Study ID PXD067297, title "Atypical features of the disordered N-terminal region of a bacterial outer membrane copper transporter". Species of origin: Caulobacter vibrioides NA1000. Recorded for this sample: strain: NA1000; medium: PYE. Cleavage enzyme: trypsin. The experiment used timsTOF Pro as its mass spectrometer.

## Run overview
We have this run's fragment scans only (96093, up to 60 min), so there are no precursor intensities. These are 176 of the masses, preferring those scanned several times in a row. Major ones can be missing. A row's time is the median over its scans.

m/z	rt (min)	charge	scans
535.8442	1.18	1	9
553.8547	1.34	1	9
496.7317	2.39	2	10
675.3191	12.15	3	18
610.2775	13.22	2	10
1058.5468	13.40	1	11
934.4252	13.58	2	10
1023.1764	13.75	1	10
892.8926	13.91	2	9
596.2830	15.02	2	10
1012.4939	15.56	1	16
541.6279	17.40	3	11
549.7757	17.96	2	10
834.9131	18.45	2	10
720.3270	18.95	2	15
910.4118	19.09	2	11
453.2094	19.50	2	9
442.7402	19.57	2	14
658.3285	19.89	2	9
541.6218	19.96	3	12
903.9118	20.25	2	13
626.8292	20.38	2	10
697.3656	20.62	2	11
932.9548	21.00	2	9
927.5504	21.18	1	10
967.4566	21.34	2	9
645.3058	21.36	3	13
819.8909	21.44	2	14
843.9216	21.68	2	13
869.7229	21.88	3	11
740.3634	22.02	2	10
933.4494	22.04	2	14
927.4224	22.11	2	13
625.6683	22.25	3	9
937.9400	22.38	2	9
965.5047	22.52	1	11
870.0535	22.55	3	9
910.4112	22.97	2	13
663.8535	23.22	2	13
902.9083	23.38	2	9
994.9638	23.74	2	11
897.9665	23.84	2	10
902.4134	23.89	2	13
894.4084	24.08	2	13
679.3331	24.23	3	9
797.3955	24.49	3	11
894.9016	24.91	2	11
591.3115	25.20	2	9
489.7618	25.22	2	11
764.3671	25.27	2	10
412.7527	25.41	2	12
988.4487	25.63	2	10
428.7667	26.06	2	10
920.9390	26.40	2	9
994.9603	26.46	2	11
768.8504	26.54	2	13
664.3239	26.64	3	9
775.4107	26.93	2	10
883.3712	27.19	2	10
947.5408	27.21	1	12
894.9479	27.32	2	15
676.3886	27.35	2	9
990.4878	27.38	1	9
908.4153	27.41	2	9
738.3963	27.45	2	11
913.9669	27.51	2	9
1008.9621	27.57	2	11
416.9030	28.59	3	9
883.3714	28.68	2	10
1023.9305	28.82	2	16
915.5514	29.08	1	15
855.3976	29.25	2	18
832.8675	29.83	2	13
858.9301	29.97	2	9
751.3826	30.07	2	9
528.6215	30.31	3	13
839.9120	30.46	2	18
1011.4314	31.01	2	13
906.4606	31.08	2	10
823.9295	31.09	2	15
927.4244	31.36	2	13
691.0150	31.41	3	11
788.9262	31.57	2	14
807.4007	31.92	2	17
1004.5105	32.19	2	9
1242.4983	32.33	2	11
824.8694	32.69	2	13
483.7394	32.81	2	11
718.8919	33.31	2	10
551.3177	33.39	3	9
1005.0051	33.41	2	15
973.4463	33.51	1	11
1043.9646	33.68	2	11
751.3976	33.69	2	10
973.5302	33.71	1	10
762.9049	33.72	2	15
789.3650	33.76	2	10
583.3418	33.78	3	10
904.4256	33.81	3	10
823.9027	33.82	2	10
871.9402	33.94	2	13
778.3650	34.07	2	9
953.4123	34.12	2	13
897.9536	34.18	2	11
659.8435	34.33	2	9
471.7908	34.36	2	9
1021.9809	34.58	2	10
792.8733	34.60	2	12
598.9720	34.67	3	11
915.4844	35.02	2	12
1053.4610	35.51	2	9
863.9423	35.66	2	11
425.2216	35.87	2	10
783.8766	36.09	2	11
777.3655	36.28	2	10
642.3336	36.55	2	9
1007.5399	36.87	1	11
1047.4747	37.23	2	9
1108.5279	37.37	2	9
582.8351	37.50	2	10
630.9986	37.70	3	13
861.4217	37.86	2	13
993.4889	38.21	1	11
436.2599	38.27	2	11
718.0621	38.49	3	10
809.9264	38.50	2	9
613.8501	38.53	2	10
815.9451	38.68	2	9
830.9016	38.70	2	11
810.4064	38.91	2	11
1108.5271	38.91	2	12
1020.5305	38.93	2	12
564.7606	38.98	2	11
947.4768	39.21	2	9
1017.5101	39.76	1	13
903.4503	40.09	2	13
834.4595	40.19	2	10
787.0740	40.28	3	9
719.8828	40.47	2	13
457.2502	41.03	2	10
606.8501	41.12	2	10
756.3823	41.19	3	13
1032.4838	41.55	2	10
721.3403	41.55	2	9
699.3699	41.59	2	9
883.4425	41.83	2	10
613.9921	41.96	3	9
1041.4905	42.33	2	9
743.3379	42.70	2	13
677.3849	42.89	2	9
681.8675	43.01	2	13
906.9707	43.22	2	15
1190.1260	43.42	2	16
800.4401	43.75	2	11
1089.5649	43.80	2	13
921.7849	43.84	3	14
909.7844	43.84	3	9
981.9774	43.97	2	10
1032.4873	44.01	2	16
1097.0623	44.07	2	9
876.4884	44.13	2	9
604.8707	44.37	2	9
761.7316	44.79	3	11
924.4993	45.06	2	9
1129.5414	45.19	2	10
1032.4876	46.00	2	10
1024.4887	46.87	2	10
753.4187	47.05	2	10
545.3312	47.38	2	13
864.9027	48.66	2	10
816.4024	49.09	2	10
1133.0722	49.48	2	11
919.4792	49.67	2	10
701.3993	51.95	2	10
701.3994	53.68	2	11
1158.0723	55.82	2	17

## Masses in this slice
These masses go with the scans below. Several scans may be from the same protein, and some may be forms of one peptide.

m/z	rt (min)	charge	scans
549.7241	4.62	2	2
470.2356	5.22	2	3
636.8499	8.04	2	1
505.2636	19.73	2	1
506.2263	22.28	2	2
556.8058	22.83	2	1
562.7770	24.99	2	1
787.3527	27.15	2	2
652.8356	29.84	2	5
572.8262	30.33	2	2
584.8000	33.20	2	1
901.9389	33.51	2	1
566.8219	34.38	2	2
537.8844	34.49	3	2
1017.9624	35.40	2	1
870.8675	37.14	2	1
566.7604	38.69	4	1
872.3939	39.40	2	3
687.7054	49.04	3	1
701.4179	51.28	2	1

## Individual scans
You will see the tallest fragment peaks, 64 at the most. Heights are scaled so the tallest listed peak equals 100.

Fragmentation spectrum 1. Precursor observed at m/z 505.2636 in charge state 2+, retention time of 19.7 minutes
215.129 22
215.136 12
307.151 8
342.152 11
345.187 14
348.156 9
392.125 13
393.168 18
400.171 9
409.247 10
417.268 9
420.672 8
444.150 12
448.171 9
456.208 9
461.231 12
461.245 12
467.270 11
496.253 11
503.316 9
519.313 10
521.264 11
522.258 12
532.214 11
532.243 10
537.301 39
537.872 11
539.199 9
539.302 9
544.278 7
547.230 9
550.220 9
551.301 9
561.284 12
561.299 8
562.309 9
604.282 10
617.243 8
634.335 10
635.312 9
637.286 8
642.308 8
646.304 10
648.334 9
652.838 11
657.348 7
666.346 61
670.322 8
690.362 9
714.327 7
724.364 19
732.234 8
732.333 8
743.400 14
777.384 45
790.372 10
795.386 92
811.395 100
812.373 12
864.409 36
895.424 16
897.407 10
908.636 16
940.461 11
Fragment assignments:
ion	m/z
y3 +YVK	409.247
y5 +AG	537.301
y6 +E	666.346
y7 +E	795.386
b2 +TL	215.136
y6-H2O	648.334
y7-H2O	777.384
prec-H2O^2+	496.253
What it could be: {"TLEEAGYVK": "98%"}
Source protein: MarR-family transcriptional regulator (CCNA_03498, A0A0H3CBR3)

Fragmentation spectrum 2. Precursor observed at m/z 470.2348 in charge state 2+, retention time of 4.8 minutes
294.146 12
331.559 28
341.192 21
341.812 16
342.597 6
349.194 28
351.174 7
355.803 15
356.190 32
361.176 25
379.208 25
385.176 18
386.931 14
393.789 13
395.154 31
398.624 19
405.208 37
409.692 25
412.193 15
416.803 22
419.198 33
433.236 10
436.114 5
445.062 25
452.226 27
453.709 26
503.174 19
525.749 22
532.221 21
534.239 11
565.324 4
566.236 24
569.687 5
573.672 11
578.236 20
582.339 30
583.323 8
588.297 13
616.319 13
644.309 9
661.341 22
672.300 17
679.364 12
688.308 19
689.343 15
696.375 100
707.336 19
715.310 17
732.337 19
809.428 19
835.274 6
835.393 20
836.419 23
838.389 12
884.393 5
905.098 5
Fragment assignments:
ion	m/z
y3 +HGK	341.192
y5 +LQ	582.339
y6 +N	696.375
y4-NH3	452.226
y6-NH3	679.364
What it could be: {"NENLQHGK": "90%"}
Source protein: TetR-family transcriptional regulator (CCNA_02691, A0A0H3CAH4)

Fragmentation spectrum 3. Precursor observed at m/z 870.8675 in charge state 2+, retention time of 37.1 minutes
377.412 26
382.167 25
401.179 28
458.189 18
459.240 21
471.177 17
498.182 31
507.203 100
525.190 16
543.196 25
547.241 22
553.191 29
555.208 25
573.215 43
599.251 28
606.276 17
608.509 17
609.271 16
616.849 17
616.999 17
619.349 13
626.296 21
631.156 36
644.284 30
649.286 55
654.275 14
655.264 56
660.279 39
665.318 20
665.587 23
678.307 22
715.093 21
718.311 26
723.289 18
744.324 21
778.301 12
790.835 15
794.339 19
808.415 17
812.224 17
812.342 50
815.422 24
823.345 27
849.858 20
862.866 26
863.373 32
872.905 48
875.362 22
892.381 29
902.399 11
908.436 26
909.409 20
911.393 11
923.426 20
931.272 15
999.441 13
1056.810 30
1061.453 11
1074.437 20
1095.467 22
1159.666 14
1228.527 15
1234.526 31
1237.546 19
Fragment assignments:
ion	m/z
y5	507.203
y8 +YAA	812.342
b6	573.215
b12	1234.526
y8-H2O	794.339
b5-H2O	498.182
b6-H2O	555.208
b7-H2O	654.275
b9-H2O	911.393
What it could be: {"EVDGDGVAWYAANSSEA": "90%"}
Source protein: Zinc metallohydrolase, glyoxalase II family (CCNA_00399, A0A0H3C3I8)

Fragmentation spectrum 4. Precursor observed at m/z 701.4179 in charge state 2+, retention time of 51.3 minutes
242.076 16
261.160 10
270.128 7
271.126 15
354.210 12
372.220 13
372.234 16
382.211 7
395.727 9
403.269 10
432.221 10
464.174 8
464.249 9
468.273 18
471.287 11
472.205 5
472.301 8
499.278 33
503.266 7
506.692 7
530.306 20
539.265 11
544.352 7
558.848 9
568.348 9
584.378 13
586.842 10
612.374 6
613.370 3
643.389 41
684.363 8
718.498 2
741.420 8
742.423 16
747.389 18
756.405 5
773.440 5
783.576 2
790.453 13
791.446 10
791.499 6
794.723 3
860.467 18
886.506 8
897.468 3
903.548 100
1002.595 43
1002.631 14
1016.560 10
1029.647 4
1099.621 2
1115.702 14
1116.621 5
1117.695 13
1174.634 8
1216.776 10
Fragment assignments:
ion	m/z
y4	530.306
y5 +I	643.389
y6 +F	790.453
y6^2+	395.727
y7 +I	903.548
y8 +V	1002.595
y9 +I	1115.702
b5	499.278
b6 +I	612.374
y6-NH3	773.440
y7-NH3	886.506
b4-H2O	382.211
b7-H2O	741.420
b7-NH3	742.423
a6	584.378
internal IF	261.160
What it could be: {"ANTIVIFINQIR": "99%"}
Source protein: Protein RecA (recA, B8H3I7)

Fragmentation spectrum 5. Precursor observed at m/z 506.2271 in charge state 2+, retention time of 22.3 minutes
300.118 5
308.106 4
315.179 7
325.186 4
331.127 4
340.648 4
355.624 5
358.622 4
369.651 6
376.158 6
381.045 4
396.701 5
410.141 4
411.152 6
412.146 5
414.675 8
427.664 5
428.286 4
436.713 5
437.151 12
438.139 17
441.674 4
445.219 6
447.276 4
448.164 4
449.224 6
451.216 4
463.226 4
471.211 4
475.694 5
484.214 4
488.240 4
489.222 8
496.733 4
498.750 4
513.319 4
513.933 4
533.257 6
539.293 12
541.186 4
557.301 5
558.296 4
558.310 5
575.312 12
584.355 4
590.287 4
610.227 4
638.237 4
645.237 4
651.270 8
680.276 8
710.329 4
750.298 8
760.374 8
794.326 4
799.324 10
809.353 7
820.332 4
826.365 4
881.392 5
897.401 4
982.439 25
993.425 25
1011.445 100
Fragment assignments: none made
What it could be: not identified

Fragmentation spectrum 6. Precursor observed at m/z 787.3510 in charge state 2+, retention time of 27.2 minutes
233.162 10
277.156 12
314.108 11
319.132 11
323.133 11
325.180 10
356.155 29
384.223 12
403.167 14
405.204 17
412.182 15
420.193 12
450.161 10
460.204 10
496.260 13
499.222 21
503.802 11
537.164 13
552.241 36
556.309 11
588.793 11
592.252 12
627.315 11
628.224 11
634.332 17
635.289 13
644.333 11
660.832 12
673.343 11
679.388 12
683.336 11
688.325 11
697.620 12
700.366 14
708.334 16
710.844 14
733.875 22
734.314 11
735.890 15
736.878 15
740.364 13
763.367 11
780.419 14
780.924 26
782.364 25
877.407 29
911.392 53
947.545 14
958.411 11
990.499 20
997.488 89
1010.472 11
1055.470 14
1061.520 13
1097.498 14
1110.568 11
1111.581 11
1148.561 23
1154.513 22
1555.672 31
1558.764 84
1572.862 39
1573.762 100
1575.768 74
Fragment assignments: none made
What it could be: no peptide assigned

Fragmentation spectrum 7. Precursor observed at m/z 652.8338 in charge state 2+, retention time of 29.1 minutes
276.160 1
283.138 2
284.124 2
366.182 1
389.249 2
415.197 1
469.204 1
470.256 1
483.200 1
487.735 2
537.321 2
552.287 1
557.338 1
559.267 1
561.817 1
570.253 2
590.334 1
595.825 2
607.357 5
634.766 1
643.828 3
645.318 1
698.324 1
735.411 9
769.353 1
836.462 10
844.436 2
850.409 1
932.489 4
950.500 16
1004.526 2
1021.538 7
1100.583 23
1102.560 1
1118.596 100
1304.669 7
Fragment assignments:
ion	m/z
y3 +LTR	389.249
y5 +AF	607.357
y6 +Q	735.411
y7 +T	836.462
y8 +N	950.500
y9 +A	1021.538
y10 +P	1118.596
b3 +DAP	284.124
b5 +AN	469.204
b6 +T	570.253
b7 +Q	698.324
b8 +A	769.353
y5-NH3	590.334
y8-H2O	932.489
y9-NH3	1004.526
y10-H2O	1100.583
prec-H2O^2+	643.828
internal PAN	283.138
internal ANTQ	415.197
What it could be: {"DAPANTQAFLTR": "99%"}
Source protein: Thiol:disulfide interchange protein tlpA (CCNA_03788, A0A0H3CED5)

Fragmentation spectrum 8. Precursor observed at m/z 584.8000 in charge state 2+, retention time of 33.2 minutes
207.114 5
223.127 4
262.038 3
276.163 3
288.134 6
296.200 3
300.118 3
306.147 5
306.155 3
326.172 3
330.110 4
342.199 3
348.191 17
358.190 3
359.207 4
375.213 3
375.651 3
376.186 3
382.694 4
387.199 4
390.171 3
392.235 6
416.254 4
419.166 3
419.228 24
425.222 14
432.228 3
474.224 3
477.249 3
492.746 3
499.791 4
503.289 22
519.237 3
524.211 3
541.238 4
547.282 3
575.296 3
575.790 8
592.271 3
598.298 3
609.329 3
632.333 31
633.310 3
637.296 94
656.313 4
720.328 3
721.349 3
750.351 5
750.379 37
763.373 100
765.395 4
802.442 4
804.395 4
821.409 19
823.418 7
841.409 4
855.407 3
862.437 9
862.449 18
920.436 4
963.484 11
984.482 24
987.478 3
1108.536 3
Fragment assignments:
ion	m/z
y3 +SYR	425.222
y5 +PD	637.296
y6 +L	750.379
y7 +A	821.409
y8 +Y	984.482
y8^2+	492.746
b3 +AIY	348.191
b4 +A	419.228
y7-NH3	804.395
prec-H2O^2+	575.790
internal PDS	300.118
internal LPD	326.172
What it could be: {"AIYALPDSYR": "99%"}
Source protein: Zinc metallohydrolase, glyoxalase II family (CCNA_00399, A0A0H3C3I8)
Probably mixed in: GFTVMESQLR, 2+, precursor 584.29. Ions: b3 306.147, y5 632.333, y6 763.373, y7 862.449

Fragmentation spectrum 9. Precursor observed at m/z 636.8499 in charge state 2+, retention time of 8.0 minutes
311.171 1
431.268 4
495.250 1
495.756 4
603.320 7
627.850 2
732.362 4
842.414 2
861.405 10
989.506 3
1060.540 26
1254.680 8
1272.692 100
Fragment assignments:
ion	m/z
y3 +KQR	431.268
y5 +GD	603.320
y6 +E	732.362
y7 +E	861.405
y8 +K	989.506
y8^2+	495.250
y9 +A	1060.540
b8	842.414
prec-H2O^2+	627.850
prec	1272.692
What it could be: {"LVAKEEGDKQR": "99%"}
Source protein: Protein RecA (recA, B8H3I7)

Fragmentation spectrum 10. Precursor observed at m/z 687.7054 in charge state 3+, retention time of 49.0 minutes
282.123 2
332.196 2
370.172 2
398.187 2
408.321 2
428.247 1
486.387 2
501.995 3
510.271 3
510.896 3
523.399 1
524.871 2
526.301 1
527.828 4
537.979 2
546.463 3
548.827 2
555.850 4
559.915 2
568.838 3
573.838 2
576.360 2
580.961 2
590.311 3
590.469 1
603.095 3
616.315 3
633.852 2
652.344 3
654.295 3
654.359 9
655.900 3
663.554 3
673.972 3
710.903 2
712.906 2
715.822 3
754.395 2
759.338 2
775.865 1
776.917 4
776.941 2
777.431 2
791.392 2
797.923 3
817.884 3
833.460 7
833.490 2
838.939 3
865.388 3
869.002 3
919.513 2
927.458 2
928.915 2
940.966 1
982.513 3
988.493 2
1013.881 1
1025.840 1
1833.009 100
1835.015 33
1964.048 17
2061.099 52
Fragment assignments: none made
What it could be: not identified

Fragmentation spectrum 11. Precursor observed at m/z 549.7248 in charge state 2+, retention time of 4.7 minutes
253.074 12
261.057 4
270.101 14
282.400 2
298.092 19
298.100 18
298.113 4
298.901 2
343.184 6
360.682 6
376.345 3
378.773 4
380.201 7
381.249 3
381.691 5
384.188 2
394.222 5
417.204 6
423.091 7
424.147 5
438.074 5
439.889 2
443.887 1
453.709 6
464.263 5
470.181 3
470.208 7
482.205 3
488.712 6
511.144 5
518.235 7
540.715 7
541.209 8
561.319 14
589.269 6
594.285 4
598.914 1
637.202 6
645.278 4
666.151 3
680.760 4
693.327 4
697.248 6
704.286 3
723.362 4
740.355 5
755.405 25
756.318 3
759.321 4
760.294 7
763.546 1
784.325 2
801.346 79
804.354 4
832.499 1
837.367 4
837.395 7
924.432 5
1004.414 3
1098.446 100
Fragment assignments:
ion	m/z
y5	518.235
y6 +A	589.269
y7 +D	704.286
y8 +P	801.346
b2 +C[Carbamidomethyl]H	298.100
y8-NH3	784.325
a2	270.101
prec-H2O^2+	540.715
prec-NH3^2+	541.209
prec	1098.446
What it could be: {"C[Carbamidomethyl]HPDANGGDR": "90%"}
Source protein: DnaJ domain protein (CCNA_03105, A0A0H3CDY5)

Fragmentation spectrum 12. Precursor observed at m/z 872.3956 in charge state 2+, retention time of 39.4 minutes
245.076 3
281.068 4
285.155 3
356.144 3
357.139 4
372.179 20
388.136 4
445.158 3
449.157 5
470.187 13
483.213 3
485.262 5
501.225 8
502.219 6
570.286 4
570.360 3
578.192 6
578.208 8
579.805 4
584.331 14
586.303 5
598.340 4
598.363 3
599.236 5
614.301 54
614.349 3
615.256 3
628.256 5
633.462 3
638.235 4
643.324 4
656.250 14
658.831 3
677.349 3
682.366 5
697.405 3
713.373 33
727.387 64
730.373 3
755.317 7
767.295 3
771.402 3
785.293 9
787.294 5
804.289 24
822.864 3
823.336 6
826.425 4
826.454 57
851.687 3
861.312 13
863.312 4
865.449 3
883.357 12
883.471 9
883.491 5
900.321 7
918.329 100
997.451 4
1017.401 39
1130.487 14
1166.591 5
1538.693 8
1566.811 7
Fragment assignments:
ion	m/z
y4	449.157
y5 +E	578.192
y7 +PE	804.289
y8 +G	861.312
y9 +G	918.329
y10 +V	1017.401
y11 +L	1130.487
b3 +IEE	372.179
b4 +E	501.225
b5 +L	614.301
b6 +L	727.387
b7 +V	826.454
b8 +G	883.471
b11 +GPE	1166.591
y2-H2O	245.076
y9-H2O	900.321
b4-H2O	483.213
a5	586.303
internal PEE	356.144
internal EEE	388.136
internal EEGE	445.158
internal EELL	485.262
What it could be: {"IEEELLVGGPEEGEED": "99%"}
Source protein: Protein RecA (recA, B8H3I7)

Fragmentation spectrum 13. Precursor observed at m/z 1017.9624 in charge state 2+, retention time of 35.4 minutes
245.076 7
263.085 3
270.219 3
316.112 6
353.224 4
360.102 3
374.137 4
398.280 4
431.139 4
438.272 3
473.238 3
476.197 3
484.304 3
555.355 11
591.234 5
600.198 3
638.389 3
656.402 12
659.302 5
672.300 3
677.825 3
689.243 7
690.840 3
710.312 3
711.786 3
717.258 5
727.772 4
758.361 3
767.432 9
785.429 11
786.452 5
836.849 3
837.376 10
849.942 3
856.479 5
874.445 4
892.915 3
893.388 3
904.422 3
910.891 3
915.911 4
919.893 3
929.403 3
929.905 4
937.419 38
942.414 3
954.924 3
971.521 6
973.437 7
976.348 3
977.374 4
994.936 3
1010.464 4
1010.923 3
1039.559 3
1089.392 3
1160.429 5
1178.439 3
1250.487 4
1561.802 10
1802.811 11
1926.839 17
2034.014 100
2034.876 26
Fragment assignments: none made
What it could be: unassigned
A peptide near this m/z would explain some peaks: LALVSATEANSAEDADDEAAA, 2+, precursor 1017.46. Ions: y5 476.197, b7 656.402, b9 856.479, y10 977.374, y12 1178.439

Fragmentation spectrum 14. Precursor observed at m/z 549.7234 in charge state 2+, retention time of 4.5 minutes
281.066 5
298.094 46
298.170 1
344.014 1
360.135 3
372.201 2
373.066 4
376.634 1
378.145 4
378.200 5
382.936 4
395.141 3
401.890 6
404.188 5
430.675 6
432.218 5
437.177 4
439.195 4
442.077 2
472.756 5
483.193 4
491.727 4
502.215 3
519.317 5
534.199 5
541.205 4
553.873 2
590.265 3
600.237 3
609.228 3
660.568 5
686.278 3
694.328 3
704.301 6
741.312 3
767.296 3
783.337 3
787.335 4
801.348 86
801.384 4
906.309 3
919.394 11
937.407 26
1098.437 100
Same precursor as scan 11 and at about the same time. Recurring here: scan 11's b2, y7 and y8.
Fragment assignments:
ion	m/z
y4	404.188
y7 +DAN	704.301
y8 +P	801.348
b2 +C[Carbamidomethyl]H	298.094
y7-H2O	686.278
y8-H2O	783.337
b9-H2O	906.309
prec-NH3^2+	541.205
prec	1098.437
What it could be: {"C[Carbamidomethyl]HPDANGGDR": "90%"}
Source protein: DnaJ domain protein (CCNA_03105, A0A0H3CDY5)

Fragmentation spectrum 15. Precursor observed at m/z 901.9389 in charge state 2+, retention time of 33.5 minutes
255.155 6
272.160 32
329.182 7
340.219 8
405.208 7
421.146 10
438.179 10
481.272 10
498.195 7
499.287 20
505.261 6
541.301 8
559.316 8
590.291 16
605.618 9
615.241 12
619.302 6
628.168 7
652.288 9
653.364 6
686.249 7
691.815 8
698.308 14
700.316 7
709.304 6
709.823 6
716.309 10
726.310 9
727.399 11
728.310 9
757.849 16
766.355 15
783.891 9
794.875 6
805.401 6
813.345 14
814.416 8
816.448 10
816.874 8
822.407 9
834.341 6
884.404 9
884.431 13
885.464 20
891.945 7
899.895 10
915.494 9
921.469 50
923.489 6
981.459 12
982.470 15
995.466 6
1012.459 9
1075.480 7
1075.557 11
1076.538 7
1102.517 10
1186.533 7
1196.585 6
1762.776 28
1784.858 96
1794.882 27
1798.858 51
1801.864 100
Fragment assignments: none made
What it could be: no confident match

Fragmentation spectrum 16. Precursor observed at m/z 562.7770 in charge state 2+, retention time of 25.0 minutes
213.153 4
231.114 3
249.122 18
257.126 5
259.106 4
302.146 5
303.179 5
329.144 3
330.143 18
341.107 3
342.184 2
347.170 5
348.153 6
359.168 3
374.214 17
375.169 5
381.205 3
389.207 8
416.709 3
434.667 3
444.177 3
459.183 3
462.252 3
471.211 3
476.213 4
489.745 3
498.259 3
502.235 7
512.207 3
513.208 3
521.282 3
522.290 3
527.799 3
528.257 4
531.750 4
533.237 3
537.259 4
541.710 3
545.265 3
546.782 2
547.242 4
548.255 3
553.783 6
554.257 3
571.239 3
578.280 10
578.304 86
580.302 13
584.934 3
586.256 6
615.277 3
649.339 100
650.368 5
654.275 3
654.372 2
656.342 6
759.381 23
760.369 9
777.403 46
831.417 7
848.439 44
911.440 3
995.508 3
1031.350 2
Fragment assignments:
ion	m/z
y3 +GAR	303.179
y4 +A	374.214
y5 +F	521.282
y6 +G	578.304
y7 +A	649.339
y8 +Q	777.403
y8^2+	389.207
y9 +A	848.439
y10 +F	995.508
y10^2+	498.259
b3 +EFA	348.153
b4 +Q	476.213
b5 +A	547.242
y8-NH3	760.369
y9-NH3	831.417
y10-NH3^2+	489.745
b2-H2O	259.106
b3-H2O	330.143
b4-NH3	459.183
b6-H2O	586.256
a2	249.122
prec-H2O^2+	553.783
prec-NH3^2+	554.257
internal QAG	257.126
internal FAQ	347.170
What it could be: {"EFAQAGFAGAR": "99%"}
Source protein: TetR-family transcriptional regulator (CCNA_02691, A0A0H3CAH4)

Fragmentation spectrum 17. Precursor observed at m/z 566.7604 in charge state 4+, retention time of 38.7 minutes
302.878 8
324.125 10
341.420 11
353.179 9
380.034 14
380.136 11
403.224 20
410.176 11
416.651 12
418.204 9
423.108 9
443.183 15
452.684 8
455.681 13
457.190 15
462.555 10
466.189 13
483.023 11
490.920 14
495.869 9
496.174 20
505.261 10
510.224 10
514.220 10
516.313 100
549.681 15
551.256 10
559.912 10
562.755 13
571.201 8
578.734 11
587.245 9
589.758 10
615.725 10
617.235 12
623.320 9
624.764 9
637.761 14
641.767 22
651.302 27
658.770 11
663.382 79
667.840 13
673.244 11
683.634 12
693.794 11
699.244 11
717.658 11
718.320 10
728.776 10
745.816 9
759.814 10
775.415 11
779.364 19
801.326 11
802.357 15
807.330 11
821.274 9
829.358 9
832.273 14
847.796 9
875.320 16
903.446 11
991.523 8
Fragment assignments:
ion	m/z
y4	403.224
y5 +I	516.313
y6 +F	663.382
y12^2+	693.794
y19^3+	717.658
b5	551.256
b7 +ID	779.364
b9 +VL	991.523
b14^2+	801.326
b13-NH3^2+	728.776
What it could be: {"LGEHNIDVLEGNEQFINAAK + an iron(III) ion in place of three protons (+52.911 Da) (site open)": "40%"}
Source protein: Trypsin (P00761, Sus scrofa), a common contaminant, if the peptide is right

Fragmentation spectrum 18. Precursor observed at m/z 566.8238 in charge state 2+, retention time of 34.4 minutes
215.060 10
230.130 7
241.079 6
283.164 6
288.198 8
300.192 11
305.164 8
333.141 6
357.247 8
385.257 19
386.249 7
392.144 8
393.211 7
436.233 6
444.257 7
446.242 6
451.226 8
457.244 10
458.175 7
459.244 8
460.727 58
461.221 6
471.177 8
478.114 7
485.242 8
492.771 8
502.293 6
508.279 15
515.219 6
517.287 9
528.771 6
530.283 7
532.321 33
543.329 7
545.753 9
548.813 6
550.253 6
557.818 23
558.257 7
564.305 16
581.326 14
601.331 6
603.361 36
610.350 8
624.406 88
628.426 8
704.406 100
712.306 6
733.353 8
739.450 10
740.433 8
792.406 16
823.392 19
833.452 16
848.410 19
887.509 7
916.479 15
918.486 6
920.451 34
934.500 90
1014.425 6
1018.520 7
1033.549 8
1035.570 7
Fragment assignments:
ion	m/z
y2 +LR	288.198
y3 +P	385.257
y4 +F	532.321
y5 +A	603.361
y6 +T	704.406
y7 +E	833.452
y8 +T	934.500
y9^2+ +V	517.287
b3 +VVT	300.192
b5 +ET	530.283
y8-H2O	916.479
y8-NH3^2+	459.244
y9-H2O^2+	508.279
prec-H2O^2+	557.818
What it could be: {"VVTETAFPLR": "99%"}
Source protein: TetR-family transcriptional regulator (CCNA_02691, A0A0H3CAH4)

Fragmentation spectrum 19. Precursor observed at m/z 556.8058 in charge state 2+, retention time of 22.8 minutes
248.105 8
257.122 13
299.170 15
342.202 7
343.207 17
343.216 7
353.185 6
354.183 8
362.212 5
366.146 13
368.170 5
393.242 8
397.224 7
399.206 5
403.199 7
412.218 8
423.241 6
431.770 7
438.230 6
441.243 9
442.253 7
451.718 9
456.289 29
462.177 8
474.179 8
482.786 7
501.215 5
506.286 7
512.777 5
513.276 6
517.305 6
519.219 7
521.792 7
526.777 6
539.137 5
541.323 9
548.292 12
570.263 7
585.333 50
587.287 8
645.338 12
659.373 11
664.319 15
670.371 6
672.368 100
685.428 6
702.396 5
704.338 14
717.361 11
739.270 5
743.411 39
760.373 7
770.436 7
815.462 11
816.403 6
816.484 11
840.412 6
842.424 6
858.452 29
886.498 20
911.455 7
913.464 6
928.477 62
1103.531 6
Fragment assignments:
ion	m/z
y3 +PAR	343.207
y4 +L	456.289
y5 +E	585.333
y6 +S	672.368
y7 +A	743.411
y9 +AN	928.477
b5	441.243
y8-NH3	840.412
y9-NH3	911.455
y10-NH3^2+	512.777
b4-NH3	353.185
b5-H2O	423.241
prec-NH3^2+	548.292
internal ANA	257.122
internal LAN	299.170
y10-NH3^2+ M+1	513.276
What it could be: {"ALANASELPAR": "99%"}
Source protein: Vacuolar membrane protease (CCNA_03445, A0A0H3CEY6)

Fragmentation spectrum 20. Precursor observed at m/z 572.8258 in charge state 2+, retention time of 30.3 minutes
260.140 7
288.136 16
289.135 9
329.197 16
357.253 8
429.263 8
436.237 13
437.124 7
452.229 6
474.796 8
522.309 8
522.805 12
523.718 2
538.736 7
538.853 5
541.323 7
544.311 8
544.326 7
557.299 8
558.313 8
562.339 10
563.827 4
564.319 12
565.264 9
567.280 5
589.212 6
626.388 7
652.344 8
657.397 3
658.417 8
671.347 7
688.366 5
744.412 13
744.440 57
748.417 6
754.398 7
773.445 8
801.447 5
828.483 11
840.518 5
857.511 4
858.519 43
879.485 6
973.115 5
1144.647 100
Fragment assignments:
ion	m/z
y3 +PGR	329.197
y5 +SK	544.326
y6 +L	657.397
y7 +S	744.440
y8 +L	857.511
y8^2+	429.263
y9^2+ +W	522.309
b2 +TW	288.136
b6	688.366
a2	260.140
prec-H2O^2+	563.827
prec-NH3^2+	564.319
prec	1144.647
What it could be: {"TWLSLSKPGR": "99%"}
Source protein: MarR-family transcriptional regulator (CCNA_03498, A0A0H3CBR3)

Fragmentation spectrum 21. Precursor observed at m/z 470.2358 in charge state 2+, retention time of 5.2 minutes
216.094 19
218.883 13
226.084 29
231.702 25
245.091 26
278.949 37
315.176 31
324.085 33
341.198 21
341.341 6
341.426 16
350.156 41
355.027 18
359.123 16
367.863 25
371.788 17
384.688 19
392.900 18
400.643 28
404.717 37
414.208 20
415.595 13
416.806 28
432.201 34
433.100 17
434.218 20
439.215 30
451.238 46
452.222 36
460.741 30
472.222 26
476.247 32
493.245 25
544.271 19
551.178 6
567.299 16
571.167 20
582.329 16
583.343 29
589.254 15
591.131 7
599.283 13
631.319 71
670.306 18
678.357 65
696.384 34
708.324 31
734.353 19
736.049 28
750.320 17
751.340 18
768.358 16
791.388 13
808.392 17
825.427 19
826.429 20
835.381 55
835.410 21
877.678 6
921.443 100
Fragment assignments:
ion	m/z
y3 +HGK	341.198
y6 +NLQ	696.384
y7 +E	825.427
b5	599.283
b2-H2O	226.084
y7 M+1	826.429
What it could be: {"NENLQHGK": "90%"}
Source protein: TetR-family transcriptional regulator (CCNA_02691, A0A0H3CAH4)

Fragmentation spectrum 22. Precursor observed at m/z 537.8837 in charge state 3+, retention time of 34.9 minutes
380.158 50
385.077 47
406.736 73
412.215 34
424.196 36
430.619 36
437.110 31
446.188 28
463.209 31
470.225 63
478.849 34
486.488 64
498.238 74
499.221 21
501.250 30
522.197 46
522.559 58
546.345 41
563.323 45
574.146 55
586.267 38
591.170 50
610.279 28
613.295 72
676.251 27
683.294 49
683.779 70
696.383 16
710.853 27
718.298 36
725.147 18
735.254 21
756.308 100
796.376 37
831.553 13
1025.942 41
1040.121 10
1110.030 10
Fragment assignments:
ion	m/z
y3 +C[Carbamidomethyl]QR	463.209
y4 +F	610.279
y10^2+	683.294
y3-NH3	446.188
What it could be: {"DMPGDHYWFC[Carbamidomethyl]QR": "70%"}
Source protein: DnaJ domain protein (CCNA_03105, A0A0H3CDY5), if the peptide is right

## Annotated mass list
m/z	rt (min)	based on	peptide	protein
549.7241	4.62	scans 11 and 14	C[Carbamidomethyl]HPDANGGDR	DnaJ domain protein (A0A0H3CDY5)
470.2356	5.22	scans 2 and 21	NENLQHGK	TetR-family transcriptional regulator (A0A0H3CAH4)
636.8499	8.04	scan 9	LVAKEEGDKQR	recA
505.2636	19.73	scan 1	TLEEAGYVK	MarR-family transcriptional regulator (A0A0H3CBR3)
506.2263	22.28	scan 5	unassigned	-
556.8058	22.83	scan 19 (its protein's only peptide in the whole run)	ALANASELPAR	Vacuolar membrane protease (A0A0H3CEY6) (rests on one peptide)
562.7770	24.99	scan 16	EFAQAGFAGAR	TetR-family transcriptional regulator (A0A0H3CAH4)
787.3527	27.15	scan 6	unassigned	-
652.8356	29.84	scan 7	DAPANTQAFLTR	Thiol:disulfide interchange protein tlpA (A0A0H3CED5)
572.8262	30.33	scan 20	TWLSLSKPGR	MarR-family transcriptional regulator (A0A0H3CBR3)
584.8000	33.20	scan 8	AIYALPDSYR	Zinc metallohydrolase, glyoxalase II family (A0A0H3C3I8)
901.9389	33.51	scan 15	unassigned	-
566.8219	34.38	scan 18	VVTETAFPLR	TetR-family transcriptional regulator (A0A0H3CAH4)
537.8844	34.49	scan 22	DMPGDHYWFC[Carbamidomethyl]QR (uncertain)	DnaJ domain protein (A0A0H3CDY5), if the peptide is right
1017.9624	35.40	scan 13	unassigned	-
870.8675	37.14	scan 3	EVDGDGVAWYAANSSEA	Zinc metallohydrolase, glyoxalase II family (A0A0H3C3I8)
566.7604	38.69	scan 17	LGEHNIDVLEGNEQFINAAK with an iron(III) ion in place of three protons (+52.911 Da); the site is not settled (only a guess)	Trypsin (P00761) of Sus scrofa, a contaminant, if the peptide is right
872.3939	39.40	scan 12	IEEELLVGGPEEGEED	recA
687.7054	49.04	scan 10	unassigned	-
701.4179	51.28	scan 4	ANTIVIFINQIR	recA

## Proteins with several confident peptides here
- Scans 1 and 20: 2 peptides of MarR-family transcriptional regulator (CCNA_03498, A0A0H3CBR3). These scans cover residues 49-57 and 69-78 of its 98 residues.
- Scans 2, 16, 18 and 21: 3 peptides of TetR-family transcriptional regulator (CCNA_02691, A0A0H3CAH4). These scans cover residues 40-50, 128-135 and 142-151 of its 230 residues.
- Scans 3 and 8: 2 peptides of Zinc metallohydrolase, glyoxalase II family (CCNA_00399, A0A0H3C3I8). These scans cover residues 177-186 and 349-365 of its 365 residues.
- Scans 4, 9 and 12: 3 peptides of Protein RecA (recA, B8H3I7). These scans cover residues 9-19, 196-207 and 341-356 of its 356 residues.